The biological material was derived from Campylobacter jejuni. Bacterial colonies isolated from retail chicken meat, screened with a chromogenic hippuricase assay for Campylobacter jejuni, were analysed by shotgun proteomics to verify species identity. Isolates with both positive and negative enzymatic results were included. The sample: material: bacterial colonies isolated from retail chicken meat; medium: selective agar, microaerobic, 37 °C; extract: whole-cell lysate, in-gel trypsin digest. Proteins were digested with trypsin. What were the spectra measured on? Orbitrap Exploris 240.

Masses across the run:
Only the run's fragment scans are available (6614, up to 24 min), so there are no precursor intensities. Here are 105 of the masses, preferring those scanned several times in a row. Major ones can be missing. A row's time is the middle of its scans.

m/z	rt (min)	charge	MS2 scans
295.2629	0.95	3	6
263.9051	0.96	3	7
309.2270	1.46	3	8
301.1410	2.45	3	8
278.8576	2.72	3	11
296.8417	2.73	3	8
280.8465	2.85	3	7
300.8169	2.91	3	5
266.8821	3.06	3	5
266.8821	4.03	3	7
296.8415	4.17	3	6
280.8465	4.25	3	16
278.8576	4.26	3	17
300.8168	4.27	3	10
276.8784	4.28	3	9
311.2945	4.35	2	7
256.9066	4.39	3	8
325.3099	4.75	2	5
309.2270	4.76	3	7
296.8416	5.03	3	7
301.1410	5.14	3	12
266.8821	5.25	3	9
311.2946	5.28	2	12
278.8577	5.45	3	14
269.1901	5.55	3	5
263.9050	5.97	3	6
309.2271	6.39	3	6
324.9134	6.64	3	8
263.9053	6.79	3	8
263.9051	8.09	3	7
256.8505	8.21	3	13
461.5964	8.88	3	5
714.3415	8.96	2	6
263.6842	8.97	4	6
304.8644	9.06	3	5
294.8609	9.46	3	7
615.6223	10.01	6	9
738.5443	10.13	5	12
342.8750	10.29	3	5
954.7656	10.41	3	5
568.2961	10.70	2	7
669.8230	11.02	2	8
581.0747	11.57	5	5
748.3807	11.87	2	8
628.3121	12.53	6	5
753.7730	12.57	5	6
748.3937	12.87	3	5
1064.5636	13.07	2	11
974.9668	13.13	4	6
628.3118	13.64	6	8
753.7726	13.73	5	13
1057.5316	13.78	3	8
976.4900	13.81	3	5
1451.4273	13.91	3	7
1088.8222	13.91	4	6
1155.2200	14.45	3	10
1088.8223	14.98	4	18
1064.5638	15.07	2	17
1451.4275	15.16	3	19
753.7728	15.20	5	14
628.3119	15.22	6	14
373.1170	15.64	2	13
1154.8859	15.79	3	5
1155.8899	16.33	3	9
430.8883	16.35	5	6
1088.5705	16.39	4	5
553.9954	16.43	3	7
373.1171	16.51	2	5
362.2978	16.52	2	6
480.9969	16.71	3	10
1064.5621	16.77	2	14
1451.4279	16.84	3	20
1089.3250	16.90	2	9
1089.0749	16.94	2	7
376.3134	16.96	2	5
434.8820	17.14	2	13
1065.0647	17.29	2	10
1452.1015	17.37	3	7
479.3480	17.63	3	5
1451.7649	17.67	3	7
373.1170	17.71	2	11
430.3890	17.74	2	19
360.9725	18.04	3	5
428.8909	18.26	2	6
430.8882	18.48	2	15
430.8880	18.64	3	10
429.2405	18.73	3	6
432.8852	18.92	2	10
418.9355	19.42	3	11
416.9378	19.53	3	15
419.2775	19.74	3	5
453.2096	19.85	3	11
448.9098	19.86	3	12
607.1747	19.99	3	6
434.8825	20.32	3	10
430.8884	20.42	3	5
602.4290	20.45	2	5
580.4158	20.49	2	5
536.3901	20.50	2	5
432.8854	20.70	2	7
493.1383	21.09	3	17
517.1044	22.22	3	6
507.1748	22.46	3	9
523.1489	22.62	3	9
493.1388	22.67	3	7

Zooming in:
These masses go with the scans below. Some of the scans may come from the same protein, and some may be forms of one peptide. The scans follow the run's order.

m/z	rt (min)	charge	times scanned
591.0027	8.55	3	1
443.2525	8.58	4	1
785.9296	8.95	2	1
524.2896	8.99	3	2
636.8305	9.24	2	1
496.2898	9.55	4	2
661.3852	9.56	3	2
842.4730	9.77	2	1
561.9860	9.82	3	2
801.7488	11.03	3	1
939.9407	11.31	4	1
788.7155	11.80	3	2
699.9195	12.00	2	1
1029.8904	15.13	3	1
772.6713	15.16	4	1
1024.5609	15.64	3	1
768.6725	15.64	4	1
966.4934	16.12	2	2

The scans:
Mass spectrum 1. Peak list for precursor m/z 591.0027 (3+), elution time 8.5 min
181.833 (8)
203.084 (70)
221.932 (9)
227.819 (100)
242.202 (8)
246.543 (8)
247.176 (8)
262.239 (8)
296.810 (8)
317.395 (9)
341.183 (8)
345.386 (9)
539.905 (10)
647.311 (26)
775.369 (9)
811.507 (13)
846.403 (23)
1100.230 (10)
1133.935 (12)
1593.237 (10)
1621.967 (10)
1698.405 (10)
Labelled peaks: 647.311: y6, 775.369: y7 +Q, 846.403: y8 +A, 811.507: b8
Proposed peptides:
* AKAVKEALIAQGVNSDR isolated at M+1, probability 90%
Source protein: Peptidoglycan-associated lipoprotein (cjaD, Q7B2T2)

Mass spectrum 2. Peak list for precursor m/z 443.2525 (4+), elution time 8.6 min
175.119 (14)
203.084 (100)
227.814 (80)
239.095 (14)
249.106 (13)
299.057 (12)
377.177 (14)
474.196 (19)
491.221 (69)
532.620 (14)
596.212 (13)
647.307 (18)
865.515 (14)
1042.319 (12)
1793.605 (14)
Labelled peaks: 175.119: y1 +R, 377.177: y3 +SD, 491.221: y4 +N, 647.307: y6 +GV, 532.620: b16³⁺, 474.196: y4-NH3
Proposed peptides:
* AKAVKEALIAQGVNSDR, probability 90%
Source protein: Peptidoglycan-associated lipoprotein (cjaD, Q7B2T2)

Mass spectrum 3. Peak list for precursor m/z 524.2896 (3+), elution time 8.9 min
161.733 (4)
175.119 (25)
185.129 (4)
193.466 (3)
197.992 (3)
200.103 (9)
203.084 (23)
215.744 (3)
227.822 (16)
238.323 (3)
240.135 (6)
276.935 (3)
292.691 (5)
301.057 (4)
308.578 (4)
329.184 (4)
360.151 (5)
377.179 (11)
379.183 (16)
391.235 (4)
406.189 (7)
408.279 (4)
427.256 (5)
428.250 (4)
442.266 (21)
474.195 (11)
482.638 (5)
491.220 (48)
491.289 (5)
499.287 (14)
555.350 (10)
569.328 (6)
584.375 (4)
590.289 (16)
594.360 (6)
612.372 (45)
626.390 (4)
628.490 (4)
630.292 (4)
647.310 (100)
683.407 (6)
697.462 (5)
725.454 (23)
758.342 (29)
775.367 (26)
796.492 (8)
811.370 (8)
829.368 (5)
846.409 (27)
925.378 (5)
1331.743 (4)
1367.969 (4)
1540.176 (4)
Compared with scan 2, the neutral mass is about 199.13 Da lighter. Shared peaks include scan 2's y1, y3, y4 and y6.
Labelled peaks: 175.119: y1 +R, 377.179: y3 +SD, 491.220: y4 +N, 590.289: y5 +V, 647.310: y6 +G, 775.367: y7 +Q, 846.409: y8 +A, 428.250: b4, 499.287: b5 +A, 612.372: b6 +L, 725.454: b7 +I, 796.492: b8 +A, 491.289: b10²⁺ +QG, 360.151: y3-NH3, 474.195: y4-NH3, 758.342: y7-NH3, 379.183: y7-H2O²⁺, 594.360: b6-H2O, 584.375: a6, 697.462: a7, 185.129: internal AL, 200.103: internal AQ, 329.184: internal KEA, 427.256: internal EALI, 442.266: internal KEAL
Proposed peptides:
* AVKEALIAQGVNSDR, probability 99%
Source protein: Peptidoglycan-associated lipoprotein (cjaD, Q7B2T2)

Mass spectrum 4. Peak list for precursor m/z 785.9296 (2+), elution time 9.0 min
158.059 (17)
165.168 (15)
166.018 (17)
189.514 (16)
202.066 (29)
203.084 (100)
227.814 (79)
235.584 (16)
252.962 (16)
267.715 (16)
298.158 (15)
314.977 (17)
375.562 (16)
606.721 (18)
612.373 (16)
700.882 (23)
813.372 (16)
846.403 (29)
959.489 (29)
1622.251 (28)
Labelled peaks: 846.403: y8, 959.489: y9 +I, 700.882: y13²⁺, 612.373: b6
Proposed peptides:
* AVKEALIAQGVNSDR, probability 60%
* anything else, probability 40%
Source protein: Peptidoglycan-associated lipoprotein (cjaD, Q7B2T2), if the peptide is right

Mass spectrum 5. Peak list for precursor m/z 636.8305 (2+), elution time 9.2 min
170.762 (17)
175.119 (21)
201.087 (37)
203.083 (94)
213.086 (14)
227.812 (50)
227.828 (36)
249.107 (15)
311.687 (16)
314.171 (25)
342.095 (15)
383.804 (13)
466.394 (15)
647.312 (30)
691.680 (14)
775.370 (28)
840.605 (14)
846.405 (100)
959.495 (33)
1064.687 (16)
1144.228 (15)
Relative to scan 3, the neutral mass is about 298.20 Da lighter. The peaks in common include that scan's y1, y6, y7 and y8. Moved by the same mass: scan 3's b5 to 201.087 (b2 here), b6 to 314.171 (b3 here).
Labelled peaks: 175.119: y1 +R, 647.312: y6, 775.370: y7 +Q, 846.405: y8 +A, 959.495: y9 +I, 201.087: b2 +EA, 314.171: b3 +L
Proposed peptides:
* EALIAQGVNSDR, probability 99%
Source protein: Peptidoglycan-associated lipoprotein (cjaD, Q7B2T2)

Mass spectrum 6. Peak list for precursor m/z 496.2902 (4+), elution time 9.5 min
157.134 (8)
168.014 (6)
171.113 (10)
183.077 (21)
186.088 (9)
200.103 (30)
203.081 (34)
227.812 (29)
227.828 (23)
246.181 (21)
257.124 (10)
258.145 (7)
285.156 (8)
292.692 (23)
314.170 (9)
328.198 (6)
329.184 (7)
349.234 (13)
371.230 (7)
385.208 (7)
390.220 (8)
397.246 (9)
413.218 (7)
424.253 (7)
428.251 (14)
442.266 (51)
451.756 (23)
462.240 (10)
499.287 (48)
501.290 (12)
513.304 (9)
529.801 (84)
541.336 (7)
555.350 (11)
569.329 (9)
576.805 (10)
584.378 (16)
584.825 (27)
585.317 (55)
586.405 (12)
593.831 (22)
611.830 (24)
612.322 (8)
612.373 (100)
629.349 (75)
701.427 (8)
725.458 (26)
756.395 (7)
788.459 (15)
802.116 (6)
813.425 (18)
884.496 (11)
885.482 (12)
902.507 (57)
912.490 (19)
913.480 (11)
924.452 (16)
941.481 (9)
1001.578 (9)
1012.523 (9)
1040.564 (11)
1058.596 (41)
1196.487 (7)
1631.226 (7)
Against scan 3, this peptide measures about 411.28 Da heavier. The peaks in common include that scan's b4, b5, b6 and b7. Moved by the same mass: that scan's y1 to 586.405 (y5 here), y3 to 788.459 (y7 here), y4 to 902.507 (y8 here), y5 to 1001.578 (y9 here), y6 to 1058.596 (y10 here).
Labelled peaks: 246.181: y2 +VK, 586.405: y5 +RIA, 701.427: y6 +D, 788.459: y7 +S, 902.507: y8 +N, 451.756: y8²⁺, 1001.578: y9 +V, 501.290: y9²⁺, 1058.596: y10 +G, 529.801: y10²⁺, 593.831: y11²⁺ +Q, 629.349: y12²⁺ +A, 171.113: b2 +AV, 428.251: b4 +KE, 499.287: b5 +A, 612.373: b6 +L, 725.458: b7 +I, 884.496: y8-H2O, 885.482: y8-NH3, 584.825: y11-H2O²⁺, 585.317: y11-NH3²⁺, 584.378: a6, 186.088: internal QG, 200.103: internal AQ, 257.124: internal AQG, 258.145: internal KE, 285.156: internal QGV, 314.170: internal EAL, 329.184: internal KEA, 442.266: internal KEAL
Proposed peptides:
* AVKEALIAQGVNSDRIAVK, probability 99%
Source protein: Peptidoglycan-associated lipoprotein (cjaD, Q7B2T2)

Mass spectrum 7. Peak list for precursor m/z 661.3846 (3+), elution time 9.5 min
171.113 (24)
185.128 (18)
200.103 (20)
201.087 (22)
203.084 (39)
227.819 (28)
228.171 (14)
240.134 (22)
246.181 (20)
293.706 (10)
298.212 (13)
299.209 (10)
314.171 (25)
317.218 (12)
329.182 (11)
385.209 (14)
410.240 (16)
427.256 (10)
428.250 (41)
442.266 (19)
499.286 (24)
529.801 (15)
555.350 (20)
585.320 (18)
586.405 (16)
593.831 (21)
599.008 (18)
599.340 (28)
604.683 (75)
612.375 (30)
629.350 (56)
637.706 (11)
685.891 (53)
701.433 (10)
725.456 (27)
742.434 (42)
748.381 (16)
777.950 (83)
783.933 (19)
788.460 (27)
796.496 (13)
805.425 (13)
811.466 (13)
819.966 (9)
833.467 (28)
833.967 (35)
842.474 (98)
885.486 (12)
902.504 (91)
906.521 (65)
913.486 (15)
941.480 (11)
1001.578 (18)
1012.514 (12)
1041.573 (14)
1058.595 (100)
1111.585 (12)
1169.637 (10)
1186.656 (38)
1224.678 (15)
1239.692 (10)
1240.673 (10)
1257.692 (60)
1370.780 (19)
The same neutral mass as scan 6, in a different charge state and at about the same time. The peaks in common include that scan's y6, y7, y8, y9, y10, y10²⁺, y11²⁺ and y12²⁺.
Labelled peaks: 246.181: y2 +VK, 317.218: y3 +A, 586.405: y5 +RI, 293.706: y5²⁺, 701.433: y6 +D, 788.460: y7 +S, 902.504: y8 +N, 1001.578: y9 +V, 1058.595: y10 +G, 529.801: y10²⁺, 1186.656: y11 +Q, 593.831: y11²⁺, 1257.692: y12 +A, 629.350: y12²⁺, 1370.780: y13 +I, 685.891: y13²⁺, 742.434: y14²⁺ +L, 777.950: y15²⁺ +A, 842.474: y16²⁺ +E, 906.521: y17²⁺ +K, 604.683: y17³⁺, 637.706: y18³⁺ +V, 171.113: b2 +AV, 299.209: b3 +K, 428.250: b4 +E, 499.286: b5 +A, 612.375: b6 +L, 725.456: b7 +I, 796.496: b8 +A, 833.467: b16²⁺, 228.171: y2-H2O, 885.486: y8-NH3, 1041.573: y10-NH3, 1169.637: y11-NH3, 585.320: y11-NH3²⁺, 1239.692: y12-H2O, 1240.673: y12-NH3, 833.967: y16-NH3²⁺, 410.240: b4-H2O, 185.128: internal AL, 200.103: internal AQ, 201.087: internal EA, 298.212: internal ALI, 314.171: internal EAL, 329.182: internal KEA, 427.256: internal EALI, 442.266: internal KEAL
Proposed peptides:
* AVKEALIAQGVNSDRIAVK, probability 99%
Source protein: Peptidoglycan-associated lipoprotein (cjaD, Q7B2T2)

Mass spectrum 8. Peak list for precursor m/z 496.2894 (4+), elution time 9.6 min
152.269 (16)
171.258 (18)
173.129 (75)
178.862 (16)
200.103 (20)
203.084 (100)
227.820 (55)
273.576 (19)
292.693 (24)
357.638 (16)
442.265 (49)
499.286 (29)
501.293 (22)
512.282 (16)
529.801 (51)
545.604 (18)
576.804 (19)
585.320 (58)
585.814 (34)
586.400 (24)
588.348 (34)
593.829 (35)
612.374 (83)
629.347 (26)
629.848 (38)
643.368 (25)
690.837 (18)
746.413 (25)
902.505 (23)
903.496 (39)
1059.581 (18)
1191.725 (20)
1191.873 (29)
Same precursor as scan 6 and at about the same time. Shared peaks include scan 6's b5, b6, y5, y8, y9²⁺, y10²⁺, y11²⁺ and y12²⁺.
Labelled peaks: 586.400: y5, 902.505: y8 +NSD, 501.293: y9²⁺ +V, 529.801: y10²⁺ +G, 593.829: y11²⁺ +Q, 629.347: y12²⁺ +A, 499.286: b5, 612.374: b6 +L, 585.320: y11-NH3²⁺, 442.265: internal KEAL, 629.848: y12²⁺+i
Proposed peptides:
* AVKEALIAQGVNSDRIAVK, probability 90%
Source protein: Peptidoglycan-associated lipoprotein (cjaD, Q7B2T2)

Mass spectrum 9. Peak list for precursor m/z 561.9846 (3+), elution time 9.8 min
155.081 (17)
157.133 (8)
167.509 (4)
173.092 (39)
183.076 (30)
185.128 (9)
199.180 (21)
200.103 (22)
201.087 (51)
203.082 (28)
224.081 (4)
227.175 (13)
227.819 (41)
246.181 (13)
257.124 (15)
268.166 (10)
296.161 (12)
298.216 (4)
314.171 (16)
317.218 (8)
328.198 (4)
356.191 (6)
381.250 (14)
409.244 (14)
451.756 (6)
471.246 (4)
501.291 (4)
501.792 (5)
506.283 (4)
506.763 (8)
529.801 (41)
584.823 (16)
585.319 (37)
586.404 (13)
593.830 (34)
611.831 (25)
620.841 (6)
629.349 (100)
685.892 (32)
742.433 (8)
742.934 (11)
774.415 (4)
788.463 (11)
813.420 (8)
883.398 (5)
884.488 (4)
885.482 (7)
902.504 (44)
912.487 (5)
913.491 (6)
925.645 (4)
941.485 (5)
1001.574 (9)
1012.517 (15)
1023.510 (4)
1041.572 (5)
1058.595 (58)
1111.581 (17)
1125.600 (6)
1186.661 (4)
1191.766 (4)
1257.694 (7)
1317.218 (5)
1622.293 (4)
Relative to scan 8, the neutral mass is about 298.20 Da lighter. Recurring here: scan 8's y5, y8, y9²⁺, y10²⁺, y11²⁺ and y12²⁺. Moved by the same mass: scan 8's b5 to 201.087 (b2 here), b6 to 314.171 (b3 here).
Labelled peaks: 246.181: y2 +VK, 317.218: y3 +A, 586.404: y5 +RI, 788.463: y7 +SD, 902.504: y8 +N, 451.756: y8²⁺, 1001.574: y9 +V, 501.291: y9²⁺, 1058.595: y10 +G, 529.801: y10²⁺, 1186.661: y11 +Q, 593.830: y11²⁺, 1257.694: y12 +A, 629.349: y12²⁺, 685.892: y13²⁺ +I, 742.433: y14²⁺ +L, 201.087: b2 +EA, 314.171: b3 +L, 884.488: y8-H2O, 885.482: y8-NH3, 1041.572: y10-NH3, 584.823: y11-H2O²⁺, 585.319: y11-NH3²⁺, 620.841: y12-NH3²⁺, 183.076: b2-H2O, 296.161: b3-H2O, 409.244: b4-H2O, 173.092: a2, 157.133: internal AL-CO, 185.128: internal AL, 199.180: internal LI-CO, 200.103: internal AQ, 227.175: internal LI, 257.124: internal AQG, 356.191: internal AQGV, 501.792: y9²⁺+i, 742.934: y14²⁺+i
Proposed peptides:
* EALIAQGVNSDRIAVK, probability 99%
Source protein: Peptidoglycan-associated lipoprotein (cjaD, Q7B2T2)

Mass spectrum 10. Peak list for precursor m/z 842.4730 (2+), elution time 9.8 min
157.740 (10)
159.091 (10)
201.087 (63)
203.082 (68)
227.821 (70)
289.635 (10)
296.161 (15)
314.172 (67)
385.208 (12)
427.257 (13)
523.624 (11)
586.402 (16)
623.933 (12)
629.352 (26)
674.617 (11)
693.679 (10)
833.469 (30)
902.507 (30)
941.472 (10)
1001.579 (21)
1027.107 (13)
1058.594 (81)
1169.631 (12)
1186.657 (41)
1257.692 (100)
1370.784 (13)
Same neutral mass as scan 9, in a different charge state and at about the same time. Recurring here: scan 9's b3, y5, y8, y9, y10, y11, y12 and y12²⁺.
Labelled peaks: 586.402: y5, 902.507: y8 +NSD, 1001.579: y9 +V, 1058.594: y10 +G, 1186.657: y11 +Q, 1257.692: y12 +A, 629.352: y12²⁺, 1370.784: y13 +I, 201.087: b2 +EA, 314.172: b3 +L, 427.257: b4 +I, 1169.631: y11-NH3, 296.161: b3-H2O, 833.469: precursor-H2O²⁺
Proposed peptides:
* EALIAQGVNSDRIAVK, probability 99%
Source protein: Peptidoglycan-associated lipoprotein (cjaD, Q7B2T2)

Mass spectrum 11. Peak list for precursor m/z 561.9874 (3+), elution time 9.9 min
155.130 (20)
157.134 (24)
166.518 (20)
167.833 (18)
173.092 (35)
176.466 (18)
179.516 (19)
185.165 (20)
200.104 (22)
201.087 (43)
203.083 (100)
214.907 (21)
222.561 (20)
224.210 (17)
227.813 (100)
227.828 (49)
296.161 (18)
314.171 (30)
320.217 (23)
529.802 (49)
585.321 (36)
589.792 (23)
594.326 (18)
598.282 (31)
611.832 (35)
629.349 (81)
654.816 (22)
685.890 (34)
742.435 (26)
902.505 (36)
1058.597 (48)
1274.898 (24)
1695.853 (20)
The same precursor as scan 9 and at about the same time. Recurring here: scan 9's b2, b3, y8, y10, y10²⁺, y12²⁺, y13²⁺ and y14²⁺.
Labelled peaks: 902.505: y8, 1058.597: y10 +GV, 529.802: y10²⁺, 629.349: y12²⁺ +AQ, 685.890: y13²⁺ +I, 742.435: y14²⁺ +L, 201.087: b2 +EA, 314.171: b3 +L, 585.321: y11-NH3²⁺, 296.161: b3-H2O, 173.092: a2
Proposed peptides:
* EALIAQGVNSDRIAVK, probability 90%
Source protein: Peptidoglycan-associated lipoprotein (cjaD, Q7B2T2)

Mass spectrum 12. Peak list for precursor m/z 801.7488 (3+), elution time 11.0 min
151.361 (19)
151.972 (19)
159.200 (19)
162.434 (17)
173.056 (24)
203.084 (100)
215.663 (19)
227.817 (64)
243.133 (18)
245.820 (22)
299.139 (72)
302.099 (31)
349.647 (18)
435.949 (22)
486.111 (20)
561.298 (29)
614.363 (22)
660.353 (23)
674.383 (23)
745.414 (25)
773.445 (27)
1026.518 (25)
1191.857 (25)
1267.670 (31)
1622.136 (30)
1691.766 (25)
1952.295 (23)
Labelled peaks: no ion series assigned
Proposed peptides: no reliable match

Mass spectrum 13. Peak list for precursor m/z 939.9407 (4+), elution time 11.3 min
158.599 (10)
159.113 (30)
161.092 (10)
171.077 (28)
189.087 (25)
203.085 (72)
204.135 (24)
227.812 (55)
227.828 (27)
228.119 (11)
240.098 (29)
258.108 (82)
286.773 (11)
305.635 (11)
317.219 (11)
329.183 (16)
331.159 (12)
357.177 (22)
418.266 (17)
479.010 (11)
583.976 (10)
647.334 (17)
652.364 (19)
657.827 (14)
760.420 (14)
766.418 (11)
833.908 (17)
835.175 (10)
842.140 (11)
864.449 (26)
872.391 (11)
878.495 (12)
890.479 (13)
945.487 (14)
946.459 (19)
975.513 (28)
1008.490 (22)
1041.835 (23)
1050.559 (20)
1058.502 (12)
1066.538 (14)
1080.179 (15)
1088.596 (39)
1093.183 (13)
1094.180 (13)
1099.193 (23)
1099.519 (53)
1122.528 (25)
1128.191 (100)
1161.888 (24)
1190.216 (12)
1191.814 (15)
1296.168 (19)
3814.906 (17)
Labelled peaks: 204.135: y2 +GK, 317.219: y3 +L, 159.113: y3²⁺, 418.266: y4 +T, 647.334: y6 +ND, 760.420: y7 +L, 975.513: y9 +SQ, 1088.596: y10 +I, 652.364: y12²⁺ +SK, 766.418: y14²⁺ +ID, 945.487: y17²⁺ +GWD, 1041.835: y30³⁺, 1080.179: y31³⁺ +D, 1099.193: y32³⁺ +G, 1128.191: y33³⁺ +S, 1190.216: y35³⁺ +SV, 189.087: b2 +ST, 171.077: b2-H2O, 258.108: b3-H2O, 357.177: b4-H2O, 161.092: a2, 329.183: internal ISQ, 331.159: internal DSK, 1099.519: y32³⁺+i
Proposed peptides:
* STSVSGDTSVDSNRGTGGSDGWDIDSKISQLNDTLGK, probability 90%
Source protein: Peptidoglycan-associated lipoprotein (cjaD, Q7B2T2)

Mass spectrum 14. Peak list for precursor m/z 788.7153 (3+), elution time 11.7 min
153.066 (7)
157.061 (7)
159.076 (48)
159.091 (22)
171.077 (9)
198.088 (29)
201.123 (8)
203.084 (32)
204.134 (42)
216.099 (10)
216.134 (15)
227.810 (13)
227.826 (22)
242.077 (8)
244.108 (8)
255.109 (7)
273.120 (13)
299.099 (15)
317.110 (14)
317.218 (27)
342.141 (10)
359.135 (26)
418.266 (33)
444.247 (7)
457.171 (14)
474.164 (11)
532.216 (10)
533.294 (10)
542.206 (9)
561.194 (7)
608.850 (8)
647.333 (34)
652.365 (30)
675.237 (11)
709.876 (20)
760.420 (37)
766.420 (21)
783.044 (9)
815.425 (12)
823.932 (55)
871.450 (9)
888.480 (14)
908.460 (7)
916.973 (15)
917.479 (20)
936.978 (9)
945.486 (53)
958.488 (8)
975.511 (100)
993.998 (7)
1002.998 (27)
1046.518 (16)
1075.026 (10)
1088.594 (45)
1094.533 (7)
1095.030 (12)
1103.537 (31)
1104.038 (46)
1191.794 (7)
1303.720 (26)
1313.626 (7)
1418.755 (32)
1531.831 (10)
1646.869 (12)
Relative to scan 13, this peptide measures about 1392.61 Da lighter. Shared peaks include that scan's y4, y6, y7, y9, y10, y12²⁺, y14²⁺ and y17²⁺.
Labelled peaks: 204.134: y2 +GK, 317.218: y3 +L, 418.266: y4 +T, 533.294: y5 +D, 647.333: y6 +N, 760.420: y7 +L, 888.480: y8 +Q, 975.511: y9 +S, 1088.594: y10 +I, 608.850: y11²⁺ +K, 1303.720: y12 +S, 652.365: y12²⁺, 1418.755: y13 +D, 709.876: y13²⁺, 1531.831: y14 +I, 766.420: y14²⁺, 1646.869: y15 +D, 823.932: y15²⁺, 916.973: y16²⁺ +W, 945.486: y17²⁺ +G, 1002.998: y18²⁺ +D, 1046.518: y19²⁺ +S, 1075.026: y20²⁺ +G, 1103.537: y21²⁺ +G, 159.076: b2 +GT, 216.099: b3 +G, 273.120: b4 +G, 201.123: y4-NH3²⁺, 871.450: y8-NH3, 958.488: y9-NH3, 815.425: y15-NH3²⁺, 908.460: y16-NH3²⁺, 936.978: y17-NH3²⁺, 993.998: y18-H2O²⁺, 1094.533: y21-H2O²⁺, 1095.030: y21-NH3²⁺, 198.088: b3-H2O, 255.109: b4-H2O, 342.141: b5-H2O, 457.171: b6-H2O, 783.044: precursor-NH3³⁺, 216.134: internal SK, 244.108: internal GW, 317.110: internal GGSD, 359.135: internal DGW, 444.247: internal IDSK, 474.164: internal DGWD, 159.091: immonium W, 917.479: y16²⁺+i, 1104.038: y21²⁺+i
Proposed peptides:
* GTGGSDGWDIDSKISQLNDTLGK, probability 99%
Source protein: Peptidoglycan-associated lipoprotein (cjaD, Q7B2T2)

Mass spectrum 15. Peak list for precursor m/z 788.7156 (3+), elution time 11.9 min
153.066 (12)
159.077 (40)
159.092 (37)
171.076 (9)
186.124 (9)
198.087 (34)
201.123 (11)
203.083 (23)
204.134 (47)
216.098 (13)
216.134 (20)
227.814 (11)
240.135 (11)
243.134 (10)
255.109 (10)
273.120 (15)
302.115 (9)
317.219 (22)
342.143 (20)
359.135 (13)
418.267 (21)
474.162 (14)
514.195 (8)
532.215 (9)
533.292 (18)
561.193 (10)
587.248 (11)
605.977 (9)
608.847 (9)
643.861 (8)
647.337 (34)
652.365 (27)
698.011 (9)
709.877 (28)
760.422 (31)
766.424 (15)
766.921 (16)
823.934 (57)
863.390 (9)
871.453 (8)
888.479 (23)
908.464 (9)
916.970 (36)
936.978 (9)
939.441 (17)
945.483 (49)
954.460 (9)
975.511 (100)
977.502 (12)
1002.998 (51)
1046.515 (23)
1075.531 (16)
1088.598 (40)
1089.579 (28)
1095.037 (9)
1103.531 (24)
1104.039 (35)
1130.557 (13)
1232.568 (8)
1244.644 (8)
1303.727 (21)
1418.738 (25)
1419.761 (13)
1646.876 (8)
The same precursor as scan 14 and at about the same time. Shared peaks include that scan's y14²⁺, y15, y15²⁺, y16²⁺, y17²⁺, y18²⁺, y19²⁺ and y21²⁺.
Labelled peaks: 204.134: y2 +GK, 317.219: y3 +L, 418.267: y4 +T, 533.292: y5 +D, 647.337: y6 +N, 760.422: y7 +L, 888.479: y8 +Q, 975.511: y9 +S, 1088.598: y10 +I, 608.847: y11²⁺ +K, 1303.727: y12 +S, 652.365: y12²⁺, 1418.738: y13 +D, 709.877: y13²⁺, 766.424: y14²⁺ +I, 1646.876: y15 +D, 823.934: y15²⁺, 916.970: y16²⁺ +W, 945.483: y17²⁺ +G, 1002.998: y18²⁺ +D, 1046.515: y19²⁺ +S, 1103.531: y21²⁺ +GG, 159.077: b2 +GT, 216.098: b3 +G, 273.120: b4 +G, 186.124: y2-H2O, 201.123: y4-NH3²⁺, 871.453: y8-NH3, 908.464: y16-NH3²⁺, 936.978: y17-NH3²⁺, 198.087: b3-H2O, 255.109: b4-H2O, 342.143: b5-H2O, 514.195: b7-H2O, 216.134: internal SK, 302.115: internal WD, 359.135: internal DGW, 474.162: internal DGWD, 159.092: immonium W, 766.921: y14²⁺+i, 1104.039: y21²⁺+i
Proposed peptides:
* GTGGSDGWDIDSKISQLNDTLGK, probability 99%
Source protein: Peptidoglycan-associated lipoprotein (cjaD, Q7B2T2)

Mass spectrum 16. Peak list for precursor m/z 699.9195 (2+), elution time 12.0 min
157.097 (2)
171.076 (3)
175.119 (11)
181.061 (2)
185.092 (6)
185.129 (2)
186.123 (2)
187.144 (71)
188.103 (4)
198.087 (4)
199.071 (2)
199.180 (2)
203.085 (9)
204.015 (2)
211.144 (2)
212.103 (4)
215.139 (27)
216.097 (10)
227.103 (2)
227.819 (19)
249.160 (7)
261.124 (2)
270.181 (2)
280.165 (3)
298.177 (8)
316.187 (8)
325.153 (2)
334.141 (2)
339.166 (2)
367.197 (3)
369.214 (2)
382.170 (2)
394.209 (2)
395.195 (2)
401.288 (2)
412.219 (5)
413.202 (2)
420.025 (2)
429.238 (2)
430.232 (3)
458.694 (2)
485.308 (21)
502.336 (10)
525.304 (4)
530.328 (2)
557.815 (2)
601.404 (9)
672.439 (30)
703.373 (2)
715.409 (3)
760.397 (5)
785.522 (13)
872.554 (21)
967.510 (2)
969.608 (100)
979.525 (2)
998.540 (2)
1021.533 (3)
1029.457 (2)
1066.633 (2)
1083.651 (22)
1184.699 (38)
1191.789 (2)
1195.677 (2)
Labelled peaks: 175.119: y1 +R, 401.288: y3 +LL, 502.336: y4 +T, 601.404: y5 +V, 672.439: y6 +A, 785.522: y7 +I, 872.554: y8 +S, 969.608: y9 +P, 485.308: y9²⁺, 1083.651: y10 +N, 1184.699: y11 +T, 215.139: b2 +TI, 316.187: b3 +T, 430.232: b4 +N, 1066.633: y10-NH3, 298.177: b3-H2O, 412.219: b4-H2O, 413.202: b4-NH3, 187.144: a2, 157.097: internal PS-CO, 185.092: internal PS, 185.129: internal IA, 188.103: internal TN-CO, 198.087: internal TN-H2O, 212.103: internal NP, 216.097: internal TN, 369.214: internal PSIA
Proposed peptides:
* TITNPSIAVTLLR, probability 99%
Source protein: Large ribosomal subunit protein uL3 (rplC, Q9PLX1)

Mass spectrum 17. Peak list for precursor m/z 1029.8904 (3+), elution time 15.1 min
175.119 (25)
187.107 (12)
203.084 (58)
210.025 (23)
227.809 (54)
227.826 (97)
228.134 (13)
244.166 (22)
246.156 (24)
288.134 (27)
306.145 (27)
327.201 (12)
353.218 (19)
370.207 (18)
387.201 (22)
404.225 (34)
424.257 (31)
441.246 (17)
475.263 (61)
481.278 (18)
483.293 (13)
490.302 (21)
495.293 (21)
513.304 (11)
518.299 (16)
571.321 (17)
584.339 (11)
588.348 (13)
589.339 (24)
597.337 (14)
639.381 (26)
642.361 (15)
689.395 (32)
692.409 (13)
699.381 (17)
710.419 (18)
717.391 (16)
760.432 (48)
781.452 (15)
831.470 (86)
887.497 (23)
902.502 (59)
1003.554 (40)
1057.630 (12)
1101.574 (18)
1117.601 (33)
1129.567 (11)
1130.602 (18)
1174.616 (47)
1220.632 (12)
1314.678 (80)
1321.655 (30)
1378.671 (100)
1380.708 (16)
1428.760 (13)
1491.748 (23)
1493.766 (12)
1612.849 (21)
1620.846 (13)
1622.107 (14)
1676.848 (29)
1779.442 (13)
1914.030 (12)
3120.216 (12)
Labelled peaks: 175.119: y1 +R, 246.156: y2 +A, 404.225: y4 +GT, 475.263: y5 +A, 588.348: y6 +I, 689.395: y7 +T, 760.432: y8 +A, 831.470: y9 +A, 902.502: y10 +A, 1003.554: y11 +T, 1117.601: y12 +N, 1174.616: y13 +G, 1321.655: y14 +M[+15.9949], 1378.671: y15 +G, 1491.748: y16 +I, 1676.848: y19 +GGA, 306.145: b3 +AFS, 518.299: b5 +VL, 589.339: b6 +A, 717.391: b8 +AG, 887.497: b10 +LG, 1314.678: y15-CH4SO, 1612.849: y19-CH4SO, 288.134: b3-H2O, 387.201: b4-H2O, 571.321: b6-H2O, 642.361: b7-H2O, 699.381: b8-H2O, 490.302: a5, 187.107: internal SV, 228.134: internal GLG, 327.201: internal GLGV
Proposed peptides:
* AFSVLAAGLGLGVAALGGAIGM[+15.9949]GNTAAATIAGTAR, probability 99%
Source protein: ATP synthase subunit c (atpE, Q0P9W3)

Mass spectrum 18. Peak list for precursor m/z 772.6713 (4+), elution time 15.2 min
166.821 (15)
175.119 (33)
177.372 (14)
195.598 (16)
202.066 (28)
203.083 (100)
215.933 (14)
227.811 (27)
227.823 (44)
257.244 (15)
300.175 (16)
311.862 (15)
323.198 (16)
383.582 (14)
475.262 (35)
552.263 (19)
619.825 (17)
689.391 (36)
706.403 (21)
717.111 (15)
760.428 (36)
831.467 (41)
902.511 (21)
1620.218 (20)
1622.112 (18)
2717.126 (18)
Same neutral mass as scan 17, in a different charge state and at about the same time. Recurring here: scan 17's y1, y5, y7, y8, y9 and y10.
Labelled peaks: 175.119: y1 +R, 475.262: y5, 689.391: y7 +TI, 760.428: y8 +A, 831.467: y9 +A, 902.511: y10 +A
Proposed peptides:
* AFSVLAAGLGLGVAALGGAIGM[+15.9949]GNTAAATIAGTAR, probability 60%
* anything else, probability 40%
Source protein: ATP synthase subunit c (atpE, Q0P9W3), if the peptide is right

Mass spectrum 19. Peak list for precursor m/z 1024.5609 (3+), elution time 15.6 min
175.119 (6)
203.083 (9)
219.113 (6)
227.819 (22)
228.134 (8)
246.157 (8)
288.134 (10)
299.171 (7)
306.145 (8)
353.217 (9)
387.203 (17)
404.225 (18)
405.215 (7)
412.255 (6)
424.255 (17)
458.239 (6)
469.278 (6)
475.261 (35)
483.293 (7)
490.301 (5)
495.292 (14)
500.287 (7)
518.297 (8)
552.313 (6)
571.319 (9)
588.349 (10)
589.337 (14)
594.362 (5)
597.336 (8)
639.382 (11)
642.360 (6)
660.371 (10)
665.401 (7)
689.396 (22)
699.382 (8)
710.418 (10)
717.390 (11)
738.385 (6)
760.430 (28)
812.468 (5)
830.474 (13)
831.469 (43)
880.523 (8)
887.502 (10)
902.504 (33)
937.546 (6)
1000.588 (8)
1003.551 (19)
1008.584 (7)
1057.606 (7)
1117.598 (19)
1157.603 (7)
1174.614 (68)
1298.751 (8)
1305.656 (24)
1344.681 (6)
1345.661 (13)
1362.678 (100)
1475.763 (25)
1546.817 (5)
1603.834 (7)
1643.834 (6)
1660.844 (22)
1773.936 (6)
Relative to scan 17, the neutral mass is about 15.99 Da lighter. Shared peaks include scan 17's y6, y7, y8, y9, y10, y11, y12 and y13. Moved by the same mass: scan 17's y14 to 1305.656, y15 to 1362.678, y16 to 1475.763, y19 to 1660.844.
Labelled peaks: 175.119: y1 +R, 246.157: y2 +A, 404.225: y4 +GT, 475.261: y5 +A, 588.349: y6 +I, 689.396: y7 +T, 760.430: y8 +A, 831.469: y9 +A, 902.504: y10 +A, 1003.551: y11 +T, 1117.598: y12 +N, 1174.614: y13 +G, 1305.656: y14 +M, 1362.678: y15 +G, 1475.763: y16 +I, 738.385: y16²⁺, 1546.817: y17 +A, 1603.834: y18 +G, 1660.844: y19 +G, 1773.936: y20 +L, 219.113: b2 +AF, 306.145: b3 +S, 405.215: b4 +V, 518.297: b5 +L, 589.337: b6 +A, 660.371: b7 +A, 717.390: b8 +G, 830.474: b9 +L, 887.502: b10 +G, 1000.588: b11 +L, 1057.606: b12 +G, 1298.751: b15 +VAA, 458.239: y5-NH3, 1157.603: y13-NH3, 1344.681: y15-H2O, 1345.661: y15-NH3, 1643.834: y19-NH3, 288.134: b3-H2O, 387.203: b4-H2O, 500.287: b5-H2O, 571.319: b6-H2O, 642.360: b7-H2O, 699.382: b8-H2O, 812.468: b9-H2O, 490.301: a5, 228.134: internal GLG, 299.171: internal AGLG
Proposed peptides:
* AFSVLAAGLGLGVAALGGAIGMGNTAAATIAGTAR, probability 99%
Source protein: ATP synthase subunit c (atpE, Q0P9W3)

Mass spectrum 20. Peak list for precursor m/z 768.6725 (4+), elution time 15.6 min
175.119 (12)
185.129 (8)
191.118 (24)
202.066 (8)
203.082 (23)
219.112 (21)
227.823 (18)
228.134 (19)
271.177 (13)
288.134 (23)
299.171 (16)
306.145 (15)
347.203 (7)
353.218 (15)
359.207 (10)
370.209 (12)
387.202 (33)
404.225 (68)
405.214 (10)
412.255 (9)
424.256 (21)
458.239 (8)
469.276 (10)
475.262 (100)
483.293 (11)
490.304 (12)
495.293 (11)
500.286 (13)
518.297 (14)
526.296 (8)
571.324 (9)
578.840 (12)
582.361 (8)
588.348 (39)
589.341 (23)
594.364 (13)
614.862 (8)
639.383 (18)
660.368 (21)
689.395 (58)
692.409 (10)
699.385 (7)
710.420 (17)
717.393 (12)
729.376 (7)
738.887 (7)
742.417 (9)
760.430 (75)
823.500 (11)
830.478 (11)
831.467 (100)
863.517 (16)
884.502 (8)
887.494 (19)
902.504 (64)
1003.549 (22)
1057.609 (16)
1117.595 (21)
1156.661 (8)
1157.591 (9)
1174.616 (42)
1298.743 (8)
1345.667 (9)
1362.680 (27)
The same neutral mass as scan 19, at another charge and at about the same time. Recurring here: that scan's y7, y8, y9, y10, y11, y12, y13 and y15.
Labelled peaks: 175.119: y1 +R, 347.203: y3 +TA, 404.225: y4 +G, 475.262: y5 +A, 588.348: y6 +I, 689.395: y7 +T, 760.430: y8 +A, 831.467: y9 +A, 902.504: y10 +A, 1003.549: y11 +T, 1117.595: y12 +N, 1174.616: y13 +G, 1362.680: y15 +GM, 219.112: b2 +AF, 306.145: b3 +S, 405.214: b4 +V, 518.297: b5 +L, 589.341: b6 +A, 660.368: b7 +A, 717.393: b8 +G, 830.478: b9 +L, 887.494: b10 +G, 1057.609: b12 +LG, 1156.661: b13 +V, 1298.743: b15 +AA, 458.239: y5-NH3, 742.417: y8-H2O, 884.502: y10-H2O, 1157.591: y13-NH3, 1345.667: y15-NH3, 729.376: y16-H2O²⁺, 288.134: b3-H2O, 387.202: b4-H2O, 500.286: b5-H2O, 571.324: b6-H2O, 699.385: b8-H2O, 191.118: a2, 490.304: a5, 185.129: internal LA, 228.134: internal GLG, 299.171: internal AGLG
Proposed peptides:
* AFSVLAAGLGLGVAALGGAIGMGNTAAATIAGTAR, probability 99%
Source protein: ATP synthase subunit c (atpE, Q0P9W3)

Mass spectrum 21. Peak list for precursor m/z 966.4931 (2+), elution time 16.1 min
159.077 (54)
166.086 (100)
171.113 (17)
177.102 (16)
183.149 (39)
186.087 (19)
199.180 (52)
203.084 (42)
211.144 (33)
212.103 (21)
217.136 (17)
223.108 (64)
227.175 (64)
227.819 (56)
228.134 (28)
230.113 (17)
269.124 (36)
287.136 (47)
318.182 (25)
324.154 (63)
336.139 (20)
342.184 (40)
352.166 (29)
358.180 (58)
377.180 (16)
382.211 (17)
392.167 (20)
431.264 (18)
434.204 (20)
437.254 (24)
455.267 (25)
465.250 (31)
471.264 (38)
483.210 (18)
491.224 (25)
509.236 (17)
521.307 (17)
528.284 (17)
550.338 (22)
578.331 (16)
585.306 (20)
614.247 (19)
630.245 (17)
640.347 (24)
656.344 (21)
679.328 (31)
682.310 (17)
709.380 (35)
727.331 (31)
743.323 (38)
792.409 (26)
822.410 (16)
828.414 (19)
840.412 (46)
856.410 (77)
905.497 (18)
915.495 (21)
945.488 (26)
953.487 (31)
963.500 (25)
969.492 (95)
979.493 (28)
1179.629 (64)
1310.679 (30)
Labelled peaks: 166.086: y1 +F, 223.108: y2 +G, 324.154: y3 +T, 509.236: y6 +GGA, 963.500: y10, 227.175: b2 +IL, 431.264: b4 +FG, 578.331: b5 +F, 709.380: b6 +M, 856.410: b7 +M[+15.9949], 969.492: b8 +I, 1179.629: b10 +PI, 1310.679: b11 +M, 377.180: y4-H2O, 434.204: y5-H2O, 491.224: y6-H2O, 945.488: y10-H2O, 792.409: b7-CH4SO, 905.497: b8-CH4SO, 199.180: a2, 550.338: a5, 828.414: a7, 186.087: internal GGA, 212.103: internal GAT-H2O, 228.134: internal LGG, 230.113: internal GAT, 287.136: internal GGAT, 318.182: internal LFG, 336.139: internal GFM, 342.184: internal PIM, 352.166: internal FGF, 358.180: internal M[+15.9949]IP, 392.167: internal MM[+15.9949]I, 455.267: internal IPIM, 465.250: internal LFGF, 471.264: internal M[+15.9949]IPI, 483.210: internal FGFM
Proposed peptides:
* ILFGFMM[+15.9949]IPIMLGGATGF, probability 90%
* ILFGFM[+15.9949]MIPIMLGGATGF, probability 10%
Too few site-determining ions to place the modification firmly.
Source protein: JlpA-like lipoprotein (LZC39_11145, A0AAW5ECR9)

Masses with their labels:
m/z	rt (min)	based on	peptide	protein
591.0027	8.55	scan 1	AKAVKEALIAQGVNSDR isolated at M+1	cjaD
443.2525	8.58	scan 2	AKAVKEALIAQGVNSDR	cjaD
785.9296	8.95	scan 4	AVKEALIAQGVNSDR (uncertain)	cjaD, if the peptide is right
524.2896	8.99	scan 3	AVKEALIAQGVNSDR	cjaD
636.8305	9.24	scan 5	EALIAQGVNSDR	cjaD
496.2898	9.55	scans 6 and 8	AVKEALIAQGVNSDRIAVK	cjaD
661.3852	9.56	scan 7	AVKEALIAQGVNSDRIAVK	cjaD
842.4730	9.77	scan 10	EALIAQGVNSDRIAVK	cjaD
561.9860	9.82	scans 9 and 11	EALIAQGVNSDRIAVK	cjaD
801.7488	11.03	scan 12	unlabelled	-
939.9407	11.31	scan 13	STSVSGDTSVDSNRGTGGSDGWDIDSKISQLNDTLGK	cjaD
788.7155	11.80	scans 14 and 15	GTGGSDGWDIDSKISQLNDTLGK	cjaD
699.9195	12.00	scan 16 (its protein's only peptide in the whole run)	TITNPSIAVTLLR	rplC (rests on one peptide)
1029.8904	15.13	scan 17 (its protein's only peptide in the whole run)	AFSVLAAGLGLGVAALGGAIGM[+15.9949]GNTAAATIAGTAR	atpE (rests on one peptide)
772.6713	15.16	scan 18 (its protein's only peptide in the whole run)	AFSVLAAGLGLGVAALGGAIGM[+15.9949]GNTAAATIAGTAR (uncertain)	atpE, if the peptide is right (rests on one peptide)
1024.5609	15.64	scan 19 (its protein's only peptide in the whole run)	AFSVLAAGLGLGVAALGGAIGMGNTAAATIAGTAR	atpE (rests on one peptide)
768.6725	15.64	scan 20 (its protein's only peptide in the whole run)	AFSVLAAGLGLGVAALGGAIGMGNTAAATIAGTAR	atpE (rests on one peptide)
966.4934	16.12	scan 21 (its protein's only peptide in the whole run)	ILFGFMM[+15.9949]IPIMLGGATGF (site uncertain)	JlpA-like lipoprotein (A0AAW5ECR9) (rests on one peptide)

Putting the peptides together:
- Scans 1, 2, 3, 5, 6, 7, 8, 9, 10, 11, 13, 14 and 15: 7 peptides of Peptidoglycan-associated lipoprotein (cjaD, Q7B2T2). These scans cover residues 23-59 and 116-136 of its 165 residues. Scan 4 may belong here too.